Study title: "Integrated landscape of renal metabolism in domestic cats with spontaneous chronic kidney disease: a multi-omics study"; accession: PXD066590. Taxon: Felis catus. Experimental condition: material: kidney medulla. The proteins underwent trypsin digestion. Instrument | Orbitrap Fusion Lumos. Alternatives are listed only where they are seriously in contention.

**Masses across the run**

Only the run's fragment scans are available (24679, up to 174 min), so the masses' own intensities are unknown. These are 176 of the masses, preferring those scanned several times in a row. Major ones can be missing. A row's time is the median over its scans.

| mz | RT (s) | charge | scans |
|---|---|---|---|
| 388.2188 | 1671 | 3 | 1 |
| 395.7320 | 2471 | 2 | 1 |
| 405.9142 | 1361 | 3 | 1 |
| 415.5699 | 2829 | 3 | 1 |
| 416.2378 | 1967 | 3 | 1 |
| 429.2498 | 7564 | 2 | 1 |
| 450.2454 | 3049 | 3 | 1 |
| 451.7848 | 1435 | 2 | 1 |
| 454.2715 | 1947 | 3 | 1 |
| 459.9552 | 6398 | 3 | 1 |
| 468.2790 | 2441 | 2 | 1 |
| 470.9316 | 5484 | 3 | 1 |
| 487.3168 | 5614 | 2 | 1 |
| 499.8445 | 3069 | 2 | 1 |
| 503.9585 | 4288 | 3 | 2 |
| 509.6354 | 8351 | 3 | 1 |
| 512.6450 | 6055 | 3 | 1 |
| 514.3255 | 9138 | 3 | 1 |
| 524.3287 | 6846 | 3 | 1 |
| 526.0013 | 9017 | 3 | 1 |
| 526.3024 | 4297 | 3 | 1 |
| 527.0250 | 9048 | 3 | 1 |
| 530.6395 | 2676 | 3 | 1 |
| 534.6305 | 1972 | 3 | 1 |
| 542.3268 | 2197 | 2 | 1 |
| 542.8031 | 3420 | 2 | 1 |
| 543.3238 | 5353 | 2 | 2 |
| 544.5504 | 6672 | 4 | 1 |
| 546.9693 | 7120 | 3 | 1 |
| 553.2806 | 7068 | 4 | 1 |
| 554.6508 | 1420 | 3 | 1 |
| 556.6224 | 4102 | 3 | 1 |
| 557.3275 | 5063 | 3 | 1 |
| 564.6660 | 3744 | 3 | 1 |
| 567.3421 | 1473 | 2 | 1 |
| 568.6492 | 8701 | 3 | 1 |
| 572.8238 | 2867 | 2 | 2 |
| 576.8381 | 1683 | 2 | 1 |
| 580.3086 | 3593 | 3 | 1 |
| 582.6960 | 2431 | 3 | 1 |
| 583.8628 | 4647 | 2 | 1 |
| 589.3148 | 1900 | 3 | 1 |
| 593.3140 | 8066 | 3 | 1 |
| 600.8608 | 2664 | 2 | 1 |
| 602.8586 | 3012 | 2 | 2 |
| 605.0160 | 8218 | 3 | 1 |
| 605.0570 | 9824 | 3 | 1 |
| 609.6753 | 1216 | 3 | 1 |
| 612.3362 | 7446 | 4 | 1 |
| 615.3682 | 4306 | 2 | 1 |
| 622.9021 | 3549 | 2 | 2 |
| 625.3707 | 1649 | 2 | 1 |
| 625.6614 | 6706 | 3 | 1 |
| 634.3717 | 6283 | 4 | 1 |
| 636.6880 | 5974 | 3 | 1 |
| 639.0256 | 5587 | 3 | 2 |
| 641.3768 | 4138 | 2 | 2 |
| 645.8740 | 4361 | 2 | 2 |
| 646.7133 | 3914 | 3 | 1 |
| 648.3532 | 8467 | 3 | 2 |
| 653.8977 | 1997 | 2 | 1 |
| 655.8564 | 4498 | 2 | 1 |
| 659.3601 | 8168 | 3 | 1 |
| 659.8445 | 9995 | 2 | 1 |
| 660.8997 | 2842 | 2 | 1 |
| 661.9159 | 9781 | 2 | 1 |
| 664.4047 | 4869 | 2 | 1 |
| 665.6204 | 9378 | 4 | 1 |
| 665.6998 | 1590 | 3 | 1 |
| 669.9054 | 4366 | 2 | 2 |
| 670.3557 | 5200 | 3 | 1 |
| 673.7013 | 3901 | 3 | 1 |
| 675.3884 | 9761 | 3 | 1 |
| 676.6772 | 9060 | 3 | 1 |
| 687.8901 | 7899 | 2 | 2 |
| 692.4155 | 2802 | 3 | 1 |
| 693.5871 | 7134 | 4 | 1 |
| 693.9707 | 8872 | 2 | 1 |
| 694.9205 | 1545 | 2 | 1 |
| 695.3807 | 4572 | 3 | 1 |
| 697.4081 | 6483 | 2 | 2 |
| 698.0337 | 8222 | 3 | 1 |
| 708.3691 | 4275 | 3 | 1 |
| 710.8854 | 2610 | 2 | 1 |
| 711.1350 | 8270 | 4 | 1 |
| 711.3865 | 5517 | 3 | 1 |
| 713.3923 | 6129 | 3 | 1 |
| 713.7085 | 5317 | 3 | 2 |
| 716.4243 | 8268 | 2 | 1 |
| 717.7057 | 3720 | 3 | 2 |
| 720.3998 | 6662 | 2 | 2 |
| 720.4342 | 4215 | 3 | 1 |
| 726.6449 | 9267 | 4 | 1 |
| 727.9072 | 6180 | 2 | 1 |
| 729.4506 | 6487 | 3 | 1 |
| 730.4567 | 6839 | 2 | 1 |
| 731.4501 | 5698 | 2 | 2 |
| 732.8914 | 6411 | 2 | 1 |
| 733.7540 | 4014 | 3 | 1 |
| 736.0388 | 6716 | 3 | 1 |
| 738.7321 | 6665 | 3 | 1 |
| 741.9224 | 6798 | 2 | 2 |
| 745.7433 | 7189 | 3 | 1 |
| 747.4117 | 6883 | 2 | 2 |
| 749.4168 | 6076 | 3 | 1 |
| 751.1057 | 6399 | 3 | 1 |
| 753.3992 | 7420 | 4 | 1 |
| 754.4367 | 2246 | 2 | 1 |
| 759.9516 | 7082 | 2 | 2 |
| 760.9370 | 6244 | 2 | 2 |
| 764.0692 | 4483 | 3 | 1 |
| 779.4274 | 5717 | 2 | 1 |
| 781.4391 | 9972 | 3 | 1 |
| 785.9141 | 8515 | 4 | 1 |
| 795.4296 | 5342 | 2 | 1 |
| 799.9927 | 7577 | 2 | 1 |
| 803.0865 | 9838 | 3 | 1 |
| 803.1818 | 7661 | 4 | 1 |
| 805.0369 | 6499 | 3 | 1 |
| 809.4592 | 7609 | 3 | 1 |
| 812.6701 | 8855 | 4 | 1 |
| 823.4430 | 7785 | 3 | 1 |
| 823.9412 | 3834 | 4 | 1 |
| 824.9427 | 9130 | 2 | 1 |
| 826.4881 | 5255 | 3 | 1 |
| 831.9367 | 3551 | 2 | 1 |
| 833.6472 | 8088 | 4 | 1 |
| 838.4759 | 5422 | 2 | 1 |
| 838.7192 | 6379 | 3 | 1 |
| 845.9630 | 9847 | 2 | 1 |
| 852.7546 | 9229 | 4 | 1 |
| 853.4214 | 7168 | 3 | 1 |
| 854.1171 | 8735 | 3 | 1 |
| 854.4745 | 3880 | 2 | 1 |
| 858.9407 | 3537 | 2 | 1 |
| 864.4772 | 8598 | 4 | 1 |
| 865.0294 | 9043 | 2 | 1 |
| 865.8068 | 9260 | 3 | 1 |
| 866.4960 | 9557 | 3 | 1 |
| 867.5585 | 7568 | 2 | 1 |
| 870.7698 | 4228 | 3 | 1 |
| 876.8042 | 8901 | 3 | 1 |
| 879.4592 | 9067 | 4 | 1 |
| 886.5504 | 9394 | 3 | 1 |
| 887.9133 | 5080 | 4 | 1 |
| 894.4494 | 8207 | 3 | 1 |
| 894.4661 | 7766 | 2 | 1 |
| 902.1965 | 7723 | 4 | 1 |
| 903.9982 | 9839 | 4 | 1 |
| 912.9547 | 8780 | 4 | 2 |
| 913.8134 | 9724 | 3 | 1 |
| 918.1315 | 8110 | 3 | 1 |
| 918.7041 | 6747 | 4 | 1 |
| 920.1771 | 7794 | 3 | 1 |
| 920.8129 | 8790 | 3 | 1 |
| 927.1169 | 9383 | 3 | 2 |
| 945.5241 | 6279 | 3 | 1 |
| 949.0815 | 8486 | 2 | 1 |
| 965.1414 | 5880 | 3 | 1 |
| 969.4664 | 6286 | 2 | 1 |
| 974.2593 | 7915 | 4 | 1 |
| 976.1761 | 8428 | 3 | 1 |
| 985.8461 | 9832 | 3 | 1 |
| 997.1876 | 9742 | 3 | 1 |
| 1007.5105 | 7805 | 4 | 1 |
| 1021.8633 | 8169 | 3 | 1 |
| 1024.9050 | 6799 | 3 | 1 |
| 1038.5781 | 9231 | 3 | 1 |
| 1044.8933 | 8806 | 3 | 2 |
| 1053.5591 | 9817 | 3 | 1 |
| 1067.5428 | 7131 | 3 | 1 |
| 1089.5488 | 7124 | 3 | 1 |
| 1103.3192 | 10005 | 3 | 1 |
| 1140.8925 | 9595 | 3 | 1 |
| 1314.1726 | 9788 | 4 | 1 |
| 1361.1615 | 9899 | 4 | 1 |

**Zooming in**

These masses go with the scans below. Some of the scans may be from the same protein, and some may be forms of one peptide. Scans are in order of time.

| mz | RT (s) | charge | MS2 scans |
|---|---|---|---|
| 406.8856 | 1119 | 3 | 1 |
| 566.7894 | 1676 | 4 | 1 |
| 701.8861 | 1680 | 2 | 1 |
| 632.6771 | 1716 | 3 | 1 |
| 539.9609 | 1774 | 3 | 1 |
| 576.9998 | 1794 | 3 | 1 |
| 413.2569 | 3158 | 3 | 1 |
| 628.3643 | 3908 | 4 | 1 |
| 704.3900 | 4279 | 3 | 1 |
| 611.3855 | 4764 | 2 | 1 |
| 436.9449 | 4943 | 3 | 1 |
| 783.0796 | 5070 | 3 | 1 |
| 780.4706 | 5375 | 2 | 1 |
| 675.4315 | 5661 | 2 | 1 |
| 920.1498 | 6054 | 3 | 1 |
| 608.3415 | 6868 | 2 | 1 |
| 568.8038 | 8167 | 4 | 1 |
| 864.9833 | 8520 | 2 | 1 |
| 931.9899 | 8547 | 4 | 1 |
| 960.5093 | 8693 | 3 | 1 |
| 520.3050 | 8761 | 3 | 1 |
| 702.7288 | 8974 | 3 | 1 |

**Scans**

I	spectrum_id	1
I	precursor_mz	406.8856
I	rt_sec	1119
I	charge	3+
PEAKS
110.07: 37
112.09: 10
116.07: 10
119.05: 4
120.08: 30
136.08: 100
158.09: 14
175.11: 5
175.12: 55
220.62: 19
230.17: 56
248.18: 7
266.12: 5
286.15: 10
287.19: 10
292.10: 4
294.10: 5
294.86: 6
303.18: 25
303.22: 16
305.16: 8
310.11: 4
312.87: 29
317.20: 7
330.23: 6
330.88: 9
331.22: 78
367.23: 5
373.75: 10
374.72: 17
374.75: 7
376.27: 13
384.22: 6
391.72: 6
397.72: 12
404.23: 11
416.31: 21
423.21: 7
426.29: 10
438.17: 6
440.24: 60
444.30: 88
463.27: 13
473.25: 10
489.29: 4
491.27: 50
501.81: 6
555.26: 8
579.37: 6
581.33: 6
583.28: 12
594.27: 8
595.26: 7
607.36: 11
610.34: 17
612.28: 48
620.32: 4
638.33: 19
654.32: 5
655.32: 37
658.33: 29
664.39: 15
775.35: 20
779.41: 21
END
What each peak is:
- H immonium, 110.07
- R-NH3 immonium, 112.09
- Y immonium, 136.08
- y1-NH3, 158.09
- y1, 175.12
- y3++, 220.62
- cleaved tag, 230.17
- HQ internal, 266.12
- y2-NH3, 286.15
- y2, 303.18
- a1, 303.22
- GDH internal, 310.11
- b1, 331.22
- a2, 416.31
- y3-NH3, 423.21
- b2-H2O, 426.29
- GDHQ internal, 438.17
- y3, 440.24
- b2, 444.30
- y4, 555.26
- a3, 579.37
- y5-H2O, 594.27
- y5-NH3, 595.26
- b3, 607.36
- y5, 612.28
- b4, 664.39
- y6, 775.35
- b5, 779.41
Leading candidate: (+229.16)-TIYGDHQR (99%)
From: Acetyl-coenzyme A synthetase (ACSS1, A0ABI7VY41)

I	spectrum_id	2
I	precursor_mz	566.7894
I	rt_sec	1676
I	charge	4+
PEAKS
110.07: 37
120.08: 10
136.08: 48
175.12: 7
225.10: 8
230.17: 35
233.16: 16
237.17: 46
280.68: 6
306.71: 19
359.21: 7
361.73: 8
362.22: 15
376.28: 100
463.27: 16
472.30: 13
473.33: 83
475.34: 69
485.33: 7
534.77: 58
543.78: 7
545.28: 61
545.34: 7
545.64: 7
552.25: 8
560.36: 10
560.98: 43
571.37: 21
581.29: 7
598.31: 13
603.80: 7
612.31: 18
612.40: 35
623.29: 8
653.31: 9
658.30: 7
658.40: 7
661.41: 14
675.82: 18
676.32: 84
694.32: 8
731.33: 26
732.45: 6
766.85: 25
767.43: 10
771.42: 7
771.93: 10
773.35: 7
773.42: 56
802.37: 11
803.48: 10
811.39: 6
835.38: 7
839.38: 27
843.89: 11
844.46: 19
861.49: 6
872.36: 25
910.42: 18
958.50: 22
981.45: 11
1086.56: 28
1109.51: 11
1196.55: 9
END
What each peak is:
- H immonium, 110.07
- Y immonium, 136.08
- SH internal, 225.10
- cleaved tag, 230.17
- y2++, 237.17
- y3++, 280.68
- y1, 376.28
- y2, 473.33
- b3, 545.28
- y3, 560.36
- y4, 661.41
- b4, 676.32
- b11++, 731.33
- y5, 732.45
- b12++, 766.85
- b13++, 802.37
- y6, 803.48
- a5, 811.39
- b5, 839.38
- b14-H2O++, 843.89
- b6, 910.42
- b7, 981.45
- b8, 1109.51
- b9, 1196.55
Leading candidate: (+229.16)-AEDMYAAQSHQAATSPK(+229.16) (99%)
From: G-protein coupled receptors family 3 profile domain-containing protein (GPRC5C, A0ABI8AC25)

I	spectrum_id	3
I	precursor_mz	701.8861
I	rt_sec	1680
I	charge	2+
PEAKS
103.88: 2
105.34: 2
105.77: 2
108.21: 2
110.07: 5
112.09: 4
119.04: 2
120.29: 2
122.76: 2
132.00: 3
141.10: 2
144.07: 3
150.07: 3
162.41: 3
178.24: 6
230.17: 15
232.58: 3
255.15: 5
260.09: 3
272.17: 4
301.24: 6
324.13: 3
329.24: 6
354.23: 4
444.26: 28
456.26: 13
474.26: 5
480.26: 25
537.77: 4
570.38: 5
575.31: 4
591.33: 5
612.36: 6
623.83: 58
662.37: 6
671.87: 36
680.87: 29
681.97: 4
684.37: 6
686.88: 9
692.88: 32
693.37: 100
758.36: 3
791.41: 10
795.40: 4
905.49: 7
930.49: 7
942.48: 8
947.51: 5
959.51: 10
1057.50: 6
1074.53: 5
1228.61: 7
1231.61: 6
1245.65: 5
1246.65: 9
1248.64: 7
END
What each peak is:
- R-NH3 immonium, 112.09
- cleaved tag, 230.17
- y2-NH3, 255.15
- y2, 272.17
- a1, 301.24
- b1, 329.24
- b2, 444.26
- y4, 456.26
- b6++, 474.26
- y8++, 480.26
- y9++, 537.77
- b3, 591.33
- y5, 612.36
- b4, 662.37
- precursor-H2O++, 692.88
- precursor-NH3++, 693.37
- b5, 791.41
- b6-NH3, 930.49
- y8-NH3, 942.48
- b6, 947.51
- y8, 959.51
- y9-NH3, 1057.50
- y9, 1074.53
Leading candidate: (+229.16)-VDFAERPSPR (99%)
From: Sulfotransferase (LOC101091113, A0ABI7XJ22)

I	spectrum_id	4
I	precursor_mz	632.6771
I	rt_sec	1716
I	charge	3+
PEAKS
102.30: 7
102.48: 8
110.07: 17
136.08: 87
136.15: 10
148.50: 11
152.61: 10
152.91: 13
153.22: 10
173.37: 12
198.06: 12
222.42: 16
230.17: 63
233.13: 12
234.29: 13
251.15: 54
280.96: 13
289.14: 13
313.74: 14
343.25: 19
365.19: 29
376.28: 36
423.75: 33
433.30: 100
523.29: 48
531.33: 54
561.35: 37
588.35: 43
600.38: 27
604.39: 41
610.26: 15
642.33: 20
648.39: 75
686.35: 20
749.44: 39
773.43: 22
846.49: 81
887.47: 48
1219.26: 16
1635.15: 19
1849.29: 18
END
What each peak is:
- H immonium, 110.07
- Y immonium, 136.08
- cleaved tag, 230.17
- b2, 251.15
- b3, 365.19
- y1, 376.28
- y6++, 423.75
- y2, 433.30
- PPTIN internal, 523.29
- y3, 561.35
- b6-H2O, 642.33
- y4, 648.39
- PPTINY internal, 686.35
- y5, 749.44
- b7, 773.43
- y6, 846.49
- b8, 887.47
Leading candidate: LHNPPTINYPTSQGK(+229.16) (99%)
From: Aminotransferase class I/classII large domain-containing protein (AADAT, A0ABI7WUM6)

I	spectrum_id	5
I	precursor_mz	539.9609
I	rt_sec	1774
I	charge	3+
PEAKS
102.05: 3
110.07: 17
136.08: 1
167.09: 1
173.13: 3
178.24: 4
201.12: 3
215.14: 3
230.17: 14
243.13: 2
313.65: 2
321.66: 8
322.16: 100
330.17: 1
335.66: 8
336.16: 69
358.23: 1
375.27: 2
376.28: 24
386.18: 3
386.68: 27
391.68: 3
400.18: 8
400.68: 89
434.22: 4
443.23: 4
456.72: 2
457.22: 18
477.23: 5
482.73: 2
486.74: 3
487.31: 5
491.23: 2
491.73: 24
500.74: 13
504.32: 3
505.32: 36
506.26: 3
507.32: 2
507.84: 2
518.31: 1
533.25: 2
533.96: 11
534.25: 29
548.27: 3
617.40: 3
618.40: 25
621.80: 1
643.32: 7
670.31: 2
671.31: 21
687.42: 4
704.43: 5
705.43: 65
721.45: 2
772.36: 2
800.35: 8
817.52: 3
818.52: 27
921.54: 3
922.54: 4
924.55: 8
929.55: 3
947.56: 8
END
What each peak is:
- E immonium, 102.05
- H immonium, 110.07
- LS-CO internal, 173.13
- LS internal, 201.12
- EL-CO internal, 215.14
- cleaved tag, 230.17
- EL internal, 243.13
- ELS internal, 330.17
- b4++, 336.16
- y1, 376.28
- b5-H2O++, 391.68
- b5++, 400.68
- b6++, 457.22
- b2, 477.23
- y2-H2O, 487.31
- b7-H2O++, 491.73
- b7++, 500.74
- y2, 505.32
- a3, 506.26
- precursor-H2O+++, 533.96
- b3, 534.25
- b8-H2O++, 548.27
- y3, 618.40
- b9++, 621.80
- a4, 643.32
- b4, 671.31
- y4-H2O, 687.42
- y4, 705.43
- a5, 772.36
- b5, 800.35
- y5, 818.52
- y6-H2O, 929.55
- y6, 947.56
Leading candidate: (+229.16)-SC(+57.02)GHELSLEK(+229.16) (99%)
From: Acyl-coenzyme A oxidase (ACOX3, A0ABI7Z2U2)

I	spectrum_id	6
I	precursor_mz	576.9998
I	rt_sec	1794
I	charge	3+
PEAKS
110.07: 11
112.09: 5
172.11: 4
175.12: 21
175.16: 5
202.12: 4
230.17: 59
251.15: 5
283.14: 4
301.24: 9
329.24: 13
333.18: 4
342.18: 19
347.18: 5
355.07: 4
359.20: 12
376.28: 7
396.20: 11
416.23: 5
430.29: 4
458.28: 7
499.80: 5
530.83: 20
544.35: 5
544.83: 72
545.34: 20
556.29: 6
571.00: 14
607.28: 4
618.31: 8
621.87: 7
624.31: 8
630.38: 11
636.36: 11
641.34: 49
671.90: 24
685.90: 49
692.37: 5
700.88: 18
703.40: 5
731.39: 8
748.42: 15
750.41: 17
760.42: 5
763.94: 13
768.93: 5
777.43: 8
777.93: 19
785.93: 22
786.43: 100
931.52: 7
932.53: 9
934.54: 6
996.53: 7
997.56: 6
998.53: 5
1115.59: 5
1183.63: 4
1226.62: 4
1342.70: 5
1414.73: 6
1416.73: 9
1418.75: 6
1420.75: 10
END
What each peak is:
- R-NH3 immonium, 112.09
- y1, 175.12
- cleaved tag, 230.17
- PGQ internal, 283.14
- a1, 301.24
- b1, 329.24
- y3-NH3, 342.18
- y3, 359.20
- a2, 430.29
- b2, 458.28
- y7++, 499.80
- b5++, 544.83
- precursor-H2O+++, 571.00
- b3, 618.31
- b7++, 621.87
- y6-NH3, 624.31
- y9++, 636.36
- y6, 641.34
- b8++, 685.90
- y10-NH3++, 692.37
- y10++, 700.88
- a4, 703.40
- b4, 731.39
- EC(+57.02)LK(+229.16) internal, 760.42
- b10-H2O++, 768.93
Leading candidate: (+229.16)-VEC(+57.02)LK(+229.16)PGQPSR (99%)
From: Nidogen 1 (NID1, A0ABI7YTU5)

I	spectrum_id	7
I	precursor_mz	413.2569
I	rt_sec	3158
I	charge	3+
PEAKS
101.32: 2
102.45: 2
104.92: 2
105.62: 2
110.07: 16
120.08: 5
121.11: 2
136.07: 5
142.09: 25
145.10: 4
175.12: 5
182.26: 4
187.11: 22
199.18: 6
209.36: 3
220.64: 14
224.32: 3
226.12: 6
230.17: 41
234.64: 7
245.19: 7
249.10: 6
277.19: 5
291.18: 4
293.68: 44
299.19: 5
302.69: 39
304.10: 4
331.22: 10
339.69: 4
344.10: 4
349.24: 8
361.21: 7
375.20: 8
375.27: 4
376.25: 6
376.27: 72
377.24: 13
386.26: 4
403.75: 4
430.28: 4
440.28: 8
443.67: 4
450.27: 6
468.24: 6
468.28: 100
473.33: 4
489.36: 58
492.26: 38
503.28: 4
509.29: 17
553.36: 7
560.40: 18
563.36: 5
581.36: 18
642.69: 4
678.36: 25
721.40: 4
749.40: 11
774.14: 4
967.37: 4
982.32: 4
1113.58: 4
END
What each peak is:
- cleaved tag, 230.17
- y2++, 245.19
- b1, 331.22
- y1, 376.27
- y2, 489.36
- y3, 560.40
- b4, 678.36
- b5, 749.40
Leading candidate: (+229.16)-TM(+15.99)SIALK(+229.16) (85%)
From: Dihydrolipoamide acetyltransferase component of pyruvate dehydrogenase complex (DBT, A0ABI7YYP4)

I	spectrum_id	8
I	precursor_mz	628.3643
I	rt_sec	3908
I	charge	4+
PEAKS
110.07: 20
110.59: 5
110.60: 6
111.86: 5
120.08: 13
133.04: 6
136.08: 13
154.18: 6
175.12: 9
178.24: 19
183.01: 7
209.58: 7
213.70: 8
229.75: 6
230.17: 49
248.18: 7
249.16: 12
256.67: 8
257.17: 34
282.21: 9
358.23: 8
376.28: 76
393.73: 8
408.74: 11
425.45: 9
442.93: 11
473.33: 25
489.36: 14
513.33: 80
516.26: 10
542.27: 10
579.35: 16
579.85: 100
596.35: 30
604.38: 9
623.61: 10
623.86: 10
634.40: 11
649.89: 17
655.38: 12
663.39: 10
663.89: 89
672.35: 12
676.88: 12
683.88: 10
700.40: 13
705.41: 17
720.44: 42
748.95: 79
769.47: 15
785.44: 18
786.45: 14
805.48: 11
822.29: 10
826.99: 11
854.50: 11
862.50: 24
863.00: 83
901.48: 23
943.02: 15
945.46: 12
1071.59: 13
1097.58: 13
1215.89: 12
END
What each peak is:
- H immonium, 110.07
- C(cam) immonium, 133.04
- cleaved tag, 230.17
- y2++, 257.17
- b1, 358.23
- y1, 376.28
- y4++, 393.73
- y2, 513.33
- b6++, 579.85
- precursor-H2O++++, 623.86
- b8-NH3++, 655.38
- b8++, 663.89
- y10++, 676.88
- b9++, 720.44
- b10++, 748.95
- y4, 786.45
- b11++, 805.48
- b12++, 863.00
- y5, 901.48
- b13++, 943.02
- y7, 1071.59
Leading candidate: (+229.16)-QVK(+229.16)ETNPALGIDC(+57.02)LHK(+229.16) (99%)
From: T-complex protein 1 subunit epsilon (CCT5, A0ABI7YZ56)

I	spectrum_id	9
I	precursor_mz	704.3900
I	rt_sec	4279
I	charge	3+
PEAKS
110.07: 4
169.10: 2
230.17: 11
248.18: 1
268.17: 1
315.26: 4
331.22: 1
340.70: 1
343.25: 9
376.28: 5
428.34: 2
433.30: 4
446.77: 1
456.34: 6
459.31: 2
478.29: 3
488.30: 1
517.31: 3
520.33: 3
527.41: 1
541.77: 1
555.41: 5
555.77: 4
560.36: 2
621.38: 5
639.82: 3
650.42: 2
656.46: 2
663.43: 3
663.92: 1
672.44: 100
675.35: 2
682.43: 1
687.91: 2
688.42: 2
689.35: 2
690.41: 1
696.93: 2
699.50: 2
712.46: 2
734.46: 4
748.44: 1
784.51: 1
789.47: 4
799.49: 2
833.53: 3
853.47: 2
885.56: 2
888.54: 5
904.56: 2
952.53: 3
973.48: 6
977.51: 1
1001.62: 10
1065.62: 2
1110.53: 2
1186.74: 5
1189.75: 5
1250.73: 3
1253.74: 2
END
What each peak is:
- H immonium, 110.07
- cleaved tag, 230.17
- PAV internal, 268.17
- b1, 331.22
- y1, 376.28
- y2, 433.30
- b2, 478.29
- y3, 520.33
- b8++, 555.77
- y4, 621.38
- b10++, 639.82
- b11++, 689.35
- y5, 734.46
- y6, 833.53
- y7, 904.56
- b7, 973.48
- y8, 1001.62
- b8, 1110.53
Leading candidate: (+229.16)-TFPEPGDHPAVLTSGK(+229.16) (99%)
From: Uridine-cytidine kinase (UCK1, A0ABI8AQE5)

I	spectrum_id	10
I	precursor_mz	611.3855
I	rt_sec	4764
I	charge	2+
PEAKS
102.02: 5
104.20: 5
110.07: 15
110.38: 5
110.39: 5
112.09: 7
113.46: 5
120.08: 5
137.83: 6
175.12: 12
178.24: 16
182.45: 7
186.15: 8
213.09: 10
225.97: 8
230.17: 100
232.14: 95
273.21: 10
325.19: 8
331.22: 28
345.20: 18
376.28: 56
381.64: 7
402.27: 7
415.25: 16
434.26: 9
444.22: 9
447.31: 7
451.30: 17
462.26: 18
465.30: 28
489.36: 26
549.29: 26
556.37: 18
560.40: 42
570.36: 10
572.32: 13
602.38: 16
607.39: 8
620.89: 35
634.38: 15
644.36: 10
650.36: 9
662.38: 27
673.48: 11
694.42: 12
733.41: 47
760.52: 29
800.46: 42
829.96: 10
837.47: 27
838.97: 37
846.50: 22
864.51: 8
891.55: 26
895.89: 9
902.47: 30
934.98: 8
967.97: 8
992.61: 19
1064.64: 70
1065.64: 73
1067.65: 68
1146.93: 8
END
Compared with scan 7, this peptide measures about 15.99 Da lighter. The peaks in common include scan 7's b1, y1, y2 and y3. Moved by the same mass: scan 7's b4 to 662.38, b5 to 733.41.
What each peak is:
- cleaved tag, 230.17
- b1, 331.22
- y1, 376.28
- a2, 434.26
- b2, 462.26
- y2, 489.36
- b3, 549.29
- y3, 560.40
- precursor-H2O++, 602.38
- a4, 634.38
- b4-H2O, 644.36
- b4, 662.38
- y4, 673.48
- b5, 733.41
- y5, 760.52
- b6, 846.50
- y6, 891.55
Leading candidate: (+229.16)-TMSIALK(+229.16) (99%)
From: Dihydrolipoamide acetyltransferase component of pyruvate dehydrogenase complex (DBT, A0ABI7YYP4)

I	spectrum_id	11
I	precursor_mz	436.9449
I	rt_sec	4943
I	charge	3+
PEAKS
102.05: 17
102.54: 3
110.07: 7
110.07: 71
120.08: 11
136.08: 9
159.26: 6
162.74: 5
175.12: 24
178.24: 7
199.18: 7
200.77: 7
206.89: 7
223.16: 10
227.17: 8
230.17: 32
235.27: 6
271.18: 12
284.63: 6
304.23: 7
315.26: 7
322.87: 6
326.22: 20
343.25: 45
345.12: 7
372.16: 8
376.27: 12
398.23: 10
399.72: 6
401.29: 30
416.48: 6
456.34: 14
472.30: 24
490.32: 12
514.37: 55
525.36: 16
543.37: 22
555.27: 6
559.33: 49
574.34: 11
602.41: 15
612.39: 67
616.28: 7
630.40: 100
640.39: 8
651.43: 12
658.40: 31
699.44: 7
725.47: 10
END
What each peak is:
- E immonium, 102.05
- H immonium, 110.07
- y1, 175.12
- II-CO internal, 199.18
- II internal, 227.17
- cleaved tag, 230.17
- y2-NH3, 271.18
- a1, 315.26
- y5++, 326.22
- b1, 343.25
- b5++, 398.23
- y3, 401.29
- b2, 472.30
- y4, 514.37
- b3, 559.33
- a4, 630.40
- b4-H2O, 640.39
- y5, 651.43
- b4, 658.40
Leading candidate: (+229.16)-LESVHIILR (99%)
From: Importin N-terminal domain-containing protein (XPO7, A0ABI7Z9S0)

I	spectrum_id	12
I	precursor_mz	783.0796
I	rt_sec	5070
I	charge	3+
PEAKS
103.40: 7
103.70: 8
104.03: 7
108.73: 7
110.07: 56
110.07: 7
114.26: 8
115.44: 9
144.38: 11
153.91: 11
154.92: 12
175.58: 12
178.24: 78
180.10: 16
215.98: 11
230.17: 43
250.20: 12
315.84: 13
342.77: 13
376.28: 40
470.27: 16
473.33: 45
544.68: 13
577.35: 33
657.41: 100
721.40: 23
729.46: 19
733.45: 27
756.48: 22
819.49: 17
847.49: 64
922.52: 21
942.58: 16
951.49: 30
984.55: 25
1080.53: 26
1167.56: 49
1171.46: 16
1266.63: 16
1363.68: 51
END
What each peak is:
- H immonium, 110.07
- cleaved tag, 230.17
- y4-NH3, 470.27
- b3, 577.35
- y6, 721.40
- b5, 733.45
- a6, 819.49
- b6, 847.49
- y8, 951.49
- b7, 984.55
- y9, 1080.53
- y10, 1167.56
- y11, 1266.63
- y12, 1363.68
Leading candidate: (+229.16)-TVFVGNHPVSETEAYIAQR (99%)
From: Phospholipid-transporting ATPase (ATP11C, A0ABI7WJZ1)

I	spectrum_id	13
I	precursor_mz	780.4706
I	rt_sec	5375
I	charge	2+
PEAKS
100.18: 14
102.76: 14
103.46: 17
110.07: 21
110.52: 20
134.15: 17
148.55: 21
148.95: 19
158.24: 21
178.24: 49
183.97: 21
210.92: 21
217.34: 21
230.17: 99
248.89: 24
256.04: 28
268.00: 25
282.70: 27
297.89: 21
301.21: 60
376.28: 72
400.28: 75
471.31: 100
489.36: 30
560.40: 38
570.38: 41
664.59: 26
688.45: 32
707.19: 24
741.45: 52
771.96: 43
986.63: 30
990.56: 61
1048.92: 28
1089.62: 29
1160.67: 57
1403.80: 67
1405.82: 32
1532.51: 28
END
What each peak is:
- cleaved tag, 230.17
- y1, 376.28
- b2, 471.31
- y2, 489.36
- y3, 560.40
- b5, 741.45
- precursor-NH3++, 771.96
- y8, 1089.62
Leading candidate: (+229.16)-LQQAAC(+57.02)VALK(+229.16) (99%)
From: FAM65 N-terminal domain-containing protein (RIPOR3, A0ABI7ZMT2)

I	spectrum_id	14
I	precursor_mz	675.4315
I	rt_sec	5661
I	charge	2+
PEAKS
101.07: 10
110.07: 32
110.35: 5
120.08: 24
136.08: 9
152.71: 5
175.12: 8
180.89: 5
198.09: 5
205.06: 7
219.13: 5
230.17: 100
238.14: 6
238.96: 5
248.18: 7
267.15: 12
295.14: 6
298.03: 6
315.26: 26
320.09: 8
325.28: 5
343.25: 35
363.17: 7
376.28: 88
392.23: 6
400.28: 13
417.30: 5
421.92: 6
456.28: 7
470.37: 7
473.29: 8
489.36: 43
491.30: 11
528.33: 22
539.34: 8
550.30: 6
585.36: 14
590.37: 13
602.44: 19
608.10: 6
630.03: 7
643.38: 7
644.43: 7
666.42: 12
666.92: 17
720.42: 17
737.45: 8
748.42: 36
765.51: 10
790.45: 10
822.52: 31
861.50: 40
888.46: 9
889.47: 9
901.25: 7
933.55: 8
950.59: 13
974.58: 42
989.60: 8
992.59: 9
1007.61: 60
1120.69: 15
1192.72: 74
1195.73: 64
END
What each peak is:
- Q immonium, 101.07
- Y immonium, 136.08
- cleaved tag, 230.17
- a1, 315.26
- b1, 343.25
- y1, 376.28
- b2, 400.28
- y2, 489.36
- b3, 528.33
- b4, 585.36
- y3, 602.44
- precursor-H2O++, 666.42
- precursor-NH3++, 666.92
- a5, 720.42
- b5, 748.42
- y4, 765.51
- y5, 822.52
- b6, 861.50
- y6-NH3, 933.55
- y6, 950.59
- b7, 974.58
- y7, 1007.61
Leading candidate: (+229.16)-IGQGYLIK(+229.16) (99%)
From: Large ribosomal subunit protein uL3 (RPL3, A0ABI7YCV3)

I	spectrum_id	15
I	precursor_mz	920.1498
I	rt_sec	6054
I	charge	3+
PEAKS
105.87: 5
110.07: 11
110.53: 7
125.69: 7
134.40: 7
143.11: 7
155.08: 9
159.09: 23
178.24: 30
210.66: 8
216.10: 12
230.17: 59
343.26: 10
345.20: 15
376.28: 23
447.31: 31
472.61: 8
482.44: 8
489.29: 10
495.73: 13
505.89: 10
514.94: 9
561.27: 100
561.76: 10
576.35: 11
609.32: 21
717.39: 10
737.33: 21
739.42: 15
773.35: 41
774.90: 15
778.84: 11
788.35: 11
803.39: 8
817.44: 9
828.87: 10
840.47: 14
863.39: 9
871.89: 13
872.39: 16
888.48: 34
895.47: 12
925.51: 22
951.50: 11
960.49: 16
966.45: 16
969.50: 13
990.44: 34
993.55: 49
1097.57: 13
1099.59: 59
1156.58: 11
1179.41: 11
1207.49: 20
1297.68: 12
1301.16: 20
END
What each peak is:
- cleaved tag, 230.17
- b1, 345.20
- y1, 376.28
- y2, 447.31
- b3, 561.27
- y3, 576.35
- b7++, 609.32
- y4, 739.42
- b5, 773.35
- b10++, 774.90
- y5, 840.47
- b12++, 895.47
- y6-H2O, 951.50
- y6, 969.50
- y13++, 993.55
- y7, 1097.57
- y15++, 1099.59
- b16++, 1156.58
- y9, 1297.68
Leading candidate: (+229.16)-DTDPDSK(+229.16)PFSLQETYEAK(+229.16) (99%)
From: Septin 11 (SEPTIN11, A0ABI8A0Q8)

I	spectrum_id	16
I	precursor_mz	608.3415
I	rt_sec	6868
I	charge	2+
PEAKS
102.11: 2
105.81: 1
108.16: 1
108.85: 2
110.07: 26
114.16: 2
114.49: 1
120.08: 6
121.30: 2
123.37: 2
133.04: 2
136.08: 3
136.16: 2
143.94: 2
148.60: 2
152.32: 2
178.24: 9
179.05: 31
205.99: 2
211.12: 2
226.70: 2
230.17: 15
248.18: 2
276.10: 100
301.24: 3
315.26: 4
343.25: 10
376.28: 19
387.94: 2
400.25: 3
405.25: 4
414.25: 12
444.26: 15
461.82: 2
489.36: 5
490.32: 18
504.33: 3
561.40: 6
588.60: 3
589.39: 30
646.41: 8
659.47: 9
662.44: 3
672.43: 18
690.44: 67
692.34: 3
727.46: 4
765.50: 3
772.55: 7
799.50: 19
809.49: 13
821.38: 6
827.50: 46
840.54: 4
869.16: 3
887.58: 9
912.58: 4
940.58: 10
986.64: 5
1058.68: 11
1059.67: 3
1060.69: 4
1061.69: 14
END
What each peak is:
- H immonium, 110.07
- F immonium, 120.08
- C(cam) immonium, 133.04
- y1, 179.05
- cleaved tag, 230.17
- y2, 276.10
- a1, 315.26
- b1, 343.25
- b5-H2O++, 405.25
- b5++, 414.25
- b2, 490.32
- a3, 561.40
- b3, 589.39
- a4, 662.44
- b4-H2O, 672.43
- b4, 690.44
- a5, 799.50
- b5-H2O, 809.49
- b5, 827.50
- b6, 940.58
Leading candidate: (+229.16)-LFVTHIPC(+57.02) (99%)
From: Sulfotransferase (LOC101091113, A0ABI7XJ22)

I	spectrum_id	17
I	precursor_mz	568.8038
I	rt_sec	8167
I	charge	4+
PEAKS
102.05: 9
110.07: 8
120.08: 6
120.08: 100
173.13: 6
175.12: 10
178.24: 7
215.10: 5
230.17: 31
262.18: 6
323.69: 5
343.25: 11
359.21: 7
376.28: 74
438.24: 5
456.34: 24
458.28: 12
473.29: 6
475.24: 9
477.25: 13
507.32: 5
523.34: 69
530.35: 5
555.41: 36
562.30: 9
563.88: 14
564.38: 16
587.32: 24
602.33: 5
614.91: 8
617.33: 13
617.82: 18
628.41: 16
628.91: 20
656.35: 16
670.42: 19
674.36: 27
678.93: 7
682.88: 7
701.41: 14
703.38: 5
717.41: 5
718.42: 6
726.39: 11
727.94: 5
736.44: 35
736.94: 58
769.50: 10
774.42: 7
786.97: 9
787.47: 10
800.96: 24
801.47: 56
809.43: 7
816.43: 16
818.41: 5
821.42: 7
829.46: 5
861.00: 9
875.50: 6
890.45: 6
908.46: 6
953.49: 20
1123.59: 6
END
What each peak is:
- E immonium, 102.05
- H immonium, 110.07
- F immonium, 120.08
- y1, 175.12
- cleaved tag, 230.17
- b2, 458.28
- y3, 475.24
- y7++, 477.25
- y9++, 562.30
- b3, 587.32
- y10-H2O++, 617.33
- y10-NH3++, 617.82
- b4-H2O, 656.35
- b4, 674.36
- y11++, 682.88
- y5, 701.41
- y12++, 726.39
- y6, 816.43
- b5, 821.42
- b6-H2O, 890.45
- b6, 908.46
- y7, 953.49
- y9, 1123.59
Leading candidate: (+229.16)-VEESFSLQAVHDLLYHR (99%)
From: Mannosyltransferase (ALG12, A0ABI7YPC2)

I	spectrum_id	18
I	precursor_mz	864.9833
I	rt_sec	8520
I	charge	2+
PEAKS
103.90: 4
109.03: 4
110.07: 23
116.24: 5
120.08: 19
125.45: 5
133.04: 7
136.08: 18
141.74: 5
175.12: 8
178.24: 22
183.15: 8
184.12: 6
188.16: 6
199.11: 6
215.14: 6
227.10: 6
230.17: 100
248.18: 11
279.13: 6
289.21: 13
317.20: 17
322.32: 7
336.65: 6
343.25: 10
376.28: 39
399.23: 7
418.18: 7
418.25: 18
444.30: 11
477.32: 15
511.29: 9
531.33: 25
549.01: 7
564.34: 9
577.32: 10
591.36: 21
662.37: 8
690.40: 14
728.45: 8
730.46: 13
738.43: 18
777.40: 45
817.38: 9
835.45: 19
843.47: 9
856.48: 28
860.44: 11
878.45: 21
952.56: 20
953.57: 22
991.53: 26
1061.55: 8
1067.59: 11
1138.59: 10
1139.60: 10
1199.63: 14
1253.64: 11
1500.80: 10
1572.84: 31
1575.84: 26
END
What each peak is:
- F immonium, 120.08
- cleaved tag, 230.17
- a1, 289.21
- b1, 317.20
- y1, 376.28
- b2, 418.25
- y2, 477.32
- b3, 531.33
- y3, 591.36
- b4, 662.37
- y4, 738.43
- b5, 777.40
- b6-H2O, 860.44
- b6, 878.45
- y6, 952.56
- y6 iso1, 953.57
- b7, 991.53
- y7, 1067.59
- b8, 1138.59
- b8 iso1, 1139.60
Leading candidate: (+229.16)-STLMDTLFNTK(+229.16) (99%)
From: Septin 11 (SEPTIN11, A0ABI8A0Q8)

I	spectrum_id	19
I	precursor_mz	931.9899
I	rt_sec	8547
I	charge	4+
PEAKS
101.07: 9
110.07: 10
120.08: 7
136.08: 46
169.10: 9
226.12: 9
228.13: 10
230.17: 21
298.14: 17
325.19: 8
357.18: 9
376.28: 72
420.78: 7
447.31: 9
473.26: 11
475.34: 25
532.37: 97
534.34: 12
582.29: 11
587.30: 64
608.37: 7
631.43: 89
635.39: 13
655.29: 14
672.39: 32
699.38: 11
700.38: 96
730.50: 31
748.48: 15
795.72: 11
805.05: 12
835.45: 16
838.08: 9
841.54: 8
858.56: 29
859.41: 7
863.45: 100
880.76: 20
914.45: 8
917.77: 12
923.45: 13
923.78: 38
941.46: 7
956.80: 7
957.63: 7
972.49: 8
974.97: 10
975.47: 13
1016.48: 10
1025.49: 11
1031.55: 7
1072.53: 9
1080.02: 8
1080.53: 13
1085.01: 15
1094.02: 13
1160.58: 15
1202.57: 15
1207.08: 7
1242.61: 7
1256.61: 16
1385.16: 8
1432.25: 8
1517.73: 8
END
What each peak is:
- Q immonium, 101.07
- H immonium, 110.07
- F immonium, 120.08
- Y immonium, 136.08
- PA internal, 169.10
- PQ internal, 226.12
- NI internal, 228.13
- cleaved tag, 230.17
- PAE internal, 298.14
- PQV internal, 325.19
- ENI internal, 357.18
- y1, 376.28
- b3, 473.26
- y2, 475.34
- y3, 532.37
- PQVQE internal, 582.29
- b4, 587.30
- y4, 631.43
- PAELED internal, 655.29
- a5, 672.39
- b5, 700.38
- y5, 730.50
- a6, 835.45
- y6-NH3, 841.54
- y6, 858.56
- b6, 863.45
- b22+++, 923.45
- b22+++ iso1, 923.78
- y7, 957.63
- b15++, 974.97
- b15++ iso1, 975.47
- b16-H2O++, 1016.48
- b16++, 1025.49
- b17-H2O++, 1085.01
- b17++, 1094.02
- b9, 1160.58
- b12, 1517.73
Leading candidate: (+229.16)-GGENIYPAELEDFFHTHPQVQEVQVVGVK(+229.16) (99%)
From: Medium-chain acyl-CoA ligase ACSF2, mitochondrial (ACSF2, A0ABI8ADC0)
Probably mixed in: (+229.16)-FASYC(+57.02)LTEPGSGSDAASLLTSAK(+229.16) [z=3] - y2 447.31, y3 534.34, y4 635.39, y5 748.48, b7 1072.53

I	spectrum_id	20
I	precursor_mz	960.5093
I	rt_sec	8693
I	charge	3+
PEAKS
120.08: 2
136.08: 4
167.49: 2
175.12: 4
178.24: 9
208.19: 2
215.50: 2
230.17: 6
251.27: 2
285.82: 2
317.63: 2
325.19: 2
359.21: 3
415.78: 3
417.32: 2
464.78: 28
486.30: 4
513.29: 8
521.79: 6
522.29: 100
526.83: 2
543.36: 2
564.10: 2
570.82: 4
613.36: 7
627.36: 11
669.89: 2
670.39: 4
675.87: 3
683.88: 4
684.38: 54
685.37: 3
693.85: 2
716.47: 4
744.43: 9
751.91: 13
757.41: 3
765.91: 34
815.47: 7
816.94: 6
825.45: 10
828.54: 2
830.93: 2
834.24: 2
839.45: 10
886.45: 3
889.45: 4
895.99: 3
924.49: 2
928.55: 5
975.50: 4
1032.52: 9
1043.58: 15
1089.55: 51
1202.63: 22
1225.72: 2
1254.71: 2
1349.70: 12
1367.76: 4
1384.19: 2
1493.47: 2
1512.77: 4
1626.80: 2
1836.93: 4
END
What each peak is:
- F immonium, 120.08
- Y immonium, 136.08
- y1, 175.12
- cleaved tag, 230.17
- PLN internal, 325.19
- b1, 359.21
- b4++, 464.78
- b5-H2O++, 513.29
- b5++, 522.29
- b6++, 570.82
- y6-NH3, 613.36
- b7++, 627.36
- y7-NH3, 670.39
- b8-NH3++, 675.87
- b8++, 684.38
- K(+229.16)PDD internal, 685.37
- b2, 716.47
- y8, 744.43
- b9++, 765.91
- y9, 815.47
- b10-NH3++, 830.93
- b10++, 839.45
- b11++, 895.99
- b12++, 924.49
- b4, 928.55
- y10, 975.50
- y11, 1032.52
- b5, 1043.58
- y12, 1089.55
- y13, 1202.63
- y14, 1349.70
- b8, 1367.76
- y15, 1512.77
- y16, 1626.80
- y18, 1836.93
Leading candidate: (+229.16)-EK(+229.16)PDDPLNYFIGGC(+57.02)AGGLTLGAR (99%)
From: NADH dehydrogenase [ubiquinone] 1 alpha subcomplex subunit 11 (TAFA5, A0ABI7ZVF5)

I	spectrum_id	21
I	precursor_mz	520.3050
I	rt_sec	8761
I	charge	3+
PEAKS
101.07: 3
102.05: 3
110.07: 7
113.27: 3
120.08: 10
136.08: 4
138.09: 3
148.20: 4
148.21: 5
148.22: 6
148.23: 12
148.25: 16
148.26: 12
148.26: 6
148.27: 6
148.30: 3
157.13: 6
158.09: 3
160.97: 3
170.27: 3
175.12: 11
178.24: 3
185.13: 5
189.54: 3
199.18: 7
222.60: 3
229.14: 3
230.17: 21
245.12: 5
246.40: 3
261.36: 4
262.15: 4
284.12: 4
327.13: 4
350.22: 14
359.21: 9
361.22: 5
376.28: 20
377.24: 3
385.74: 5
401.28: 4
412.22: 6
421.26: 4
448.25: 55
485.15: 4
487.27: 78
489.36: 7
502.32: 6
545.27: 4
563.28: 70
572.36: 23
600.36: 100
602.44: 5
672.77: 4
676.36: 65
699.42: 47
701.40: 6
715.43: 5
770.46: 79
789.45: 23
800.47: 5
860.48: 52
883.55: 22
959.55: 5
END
What each peak is:
- Q immonium, 101.07
- E immonium, 102.05
- AL-CO internal, 157.13
- y1-NH3, 158.09
- y1, 175.12
- AL internal, 185.13
- cleaved tag, 230.17
- y2-NH3, 245.12
- y2, 262.15
- b1, 359.21
- y3, 361.22
- y4, 448.25
- b2, 487.27
- y5-H2O, 545.27
- y5, 563.28
- a3, 572.36
- b3, 600.36
- y6, 676.36
- b4, 699.42
- b5, 770.46
- y7, 789.45
- y8, 860.48
- b6, 883.55
- y9, 959.55
Leading candidate: (+229.16)-EQIVALLDSVSR (99%)
From: Caspase-3 (CASP3, Q8MJU1)

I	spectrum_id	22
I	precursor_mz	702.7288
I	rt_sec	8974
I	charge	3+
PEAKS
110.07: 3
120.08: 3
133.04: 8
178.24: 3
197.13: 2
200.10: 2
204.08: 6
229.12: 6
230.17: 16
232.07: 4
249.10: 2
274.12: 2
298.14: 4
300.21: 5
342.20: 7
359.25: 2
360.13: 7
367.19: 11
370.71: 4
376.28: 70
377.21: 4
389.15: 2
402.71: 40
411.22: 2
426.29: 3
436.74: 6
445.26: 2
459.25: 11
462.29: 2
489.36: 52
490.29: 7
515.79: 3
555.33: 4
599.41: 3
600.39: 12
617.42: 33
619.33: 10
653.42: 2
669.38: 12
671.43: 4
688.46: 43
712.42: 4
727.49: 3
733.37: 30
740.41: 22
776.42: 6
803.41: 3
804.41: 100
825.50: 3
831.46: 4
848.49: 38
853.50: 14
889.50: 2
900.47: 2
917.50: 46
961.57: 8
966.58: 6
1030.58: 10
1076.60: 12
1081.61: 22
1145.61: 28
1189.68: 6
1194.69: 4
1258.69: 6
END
What each peak is:
- C(cam) immonium, 133.04
- AQ internal, 200.10
- C(+57.02)A-CO internal, 204.08
- LD internal, 229.12
- cleaved tag, 230.17
- C(+57.02)A internal, 232.07
- LC(+57.02) internal, 274.12
- ILD internal, 342.20
- y1-NH3, 359.25
- C(+57.02)AQ internal, 360.13
- y1, 376.28
- b1, 377.21
- DLC(+57.02) internal, 389.15
- b2-CH4SO, 426.29
- a2, 462.29
- y2, 489.36
- b2, 490.29
- b3-CH4SO, 555.33
- y3-H2O, 599.41
- y3-NH3, 600.39
- y3, 617.42
- b3, 619.33
- b4-CH4SO, 669.38
- y4-NH3, 671.43
- y4, 688.46
- b4, 733.37
- b5-CH4SO, 740.41
- a5, 776.42
- b5, 804.41
- y5-NH3, 831.46
- y5, 848.49
- b6-CH4SO, 853.50
- a6, 889.50
- b6-NH3, 900.47
- b6, 917.50
- y6, 961.57
- b7-CH4SO, 966.58
- b7, 1030.58
- y7, 1076.60
- b8-CH4SO, 1081.61
- b8, 1145.61
- y8, 1189.68
- b9-CH4SO, 1194.69
- b9, 1258.69
Leading candidate: (+229.16)-M(+15.99)IENAILDLC(+57.02)AQLK(+229.16) (99%)
From: Acyl-coenzyme A oxidase (ACOX3, A0ABI7Z2U2)

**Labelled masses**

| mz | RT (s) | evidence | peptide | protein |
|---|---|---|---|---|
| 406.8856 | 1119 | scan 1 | (+229.16)-TIYGDHQR | ACSS1 |
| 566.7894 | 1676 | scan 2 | (+229.16)-AEDMYAAQSHQAATSPK(+229.16) | GPRC5C |
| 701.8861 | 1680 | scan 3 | (+229.16)-VDFAERPSPR | Sulfotransferase (A0ABI7XJ22) |
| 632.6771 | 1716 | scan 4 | LHNPPTINYPTSQGK(+229.16) | AADAT |
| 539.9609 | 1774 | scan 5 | (+229.16)-SC(+57.02)GHELSLEK(+229.16) | ACOX3 |
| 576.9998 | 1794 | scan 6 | (+229.16)-VEC(+57.02)LK(+229.16)PGQPSR | NID1 |
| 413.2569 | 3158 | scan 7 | (+229.16)-TM(+15.99)SIALK(+229.16) | DBT |
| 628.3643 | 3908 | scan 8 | (+229.16)-QVK(+229.16)ETNPALGIDC(+57.02)LHK(+229.16) | CCT5 |
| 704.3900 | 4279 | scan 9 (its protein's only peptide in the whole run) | (+229.16)-TFPEPGDHPAVLTSGK(+229.16) | UCK1 (rests on one peptide) |
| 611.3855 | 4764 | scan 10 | (+229.16)-TMSIALK(+229.16) | DBT |
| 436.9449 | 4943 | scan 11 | (+229.16)-LESVHIILR | XPO7 |
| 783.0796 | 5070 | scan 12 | (+229.16)-TVFVGNHPVSETEAYIAQR | ATP11C |
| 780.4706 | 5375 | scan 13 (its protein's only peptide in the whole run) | (+229.16)-LQQAAC(+57.02)VALK(+229.16) | RIPOR3 (rests on one peptide) |
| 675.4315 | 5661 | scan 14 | (+229.16)-IGQGYLIK(+229.16) | RPL3 |
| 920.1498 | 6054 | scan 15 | (+229.16)-DTDPDSK(+229.16)PFSLQETYEAK(+229.16) | SEPTIN11 |
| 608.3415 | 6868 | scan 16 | (+229.16)-LFVTHIPC(+57.02) | Sulfotransferase (A0ABI7XJ22) |
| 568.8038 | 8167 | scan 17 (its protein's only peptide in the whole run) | (+229.16)-VEESFSLQAVHDLLYHR | ALG12 (rests on one peptide) |
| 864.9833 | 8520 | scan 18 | (+229.16)-STLMDTLFNTK(+229.16) | SEPTIN11 |
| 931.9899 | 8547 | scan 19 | (+229.16)-GGENIYPAELEDFFHTHPQVQEVQVVGVK(+229.16) | ACSF2 |
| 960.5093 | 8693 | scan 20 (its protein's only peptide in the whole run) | (+229.16)-EK(+229.16)PDDPLNYFIGGC(+57.02)AGGLTLGAR | TAFA5 (rests on one peptide) |
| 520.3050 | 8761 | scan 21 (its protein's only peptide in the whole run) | (+229.16)-EQIVALLDSVSR | CASP3 (rests on one peptide) |
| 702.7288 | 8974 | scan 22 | (+229.16)-M(+15.99)IENAILDLC(+57.02)AQLK(+229.16) | ACOX3 |

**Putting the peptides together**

- Scans 3 and 16: 2 peptides of Sulfotransferase (LOC101091113, A0ABI7XJ22). These scans cover residues 104-121 of its 308 residues.
- Scans 5 and 22: 2 peptides of Acyl-coenzyme A oxidase (ACOX3, A0ABI7Z2U2). These scans cover residues 64-73 and 621-634 of its 700 residues.
- Scans 15 and 18: 2 peptides of Septin 11 (SEPTIN11, A0ABI8A0Q8). These scans cover residues 212-222 and 466-483 of its 586 residues.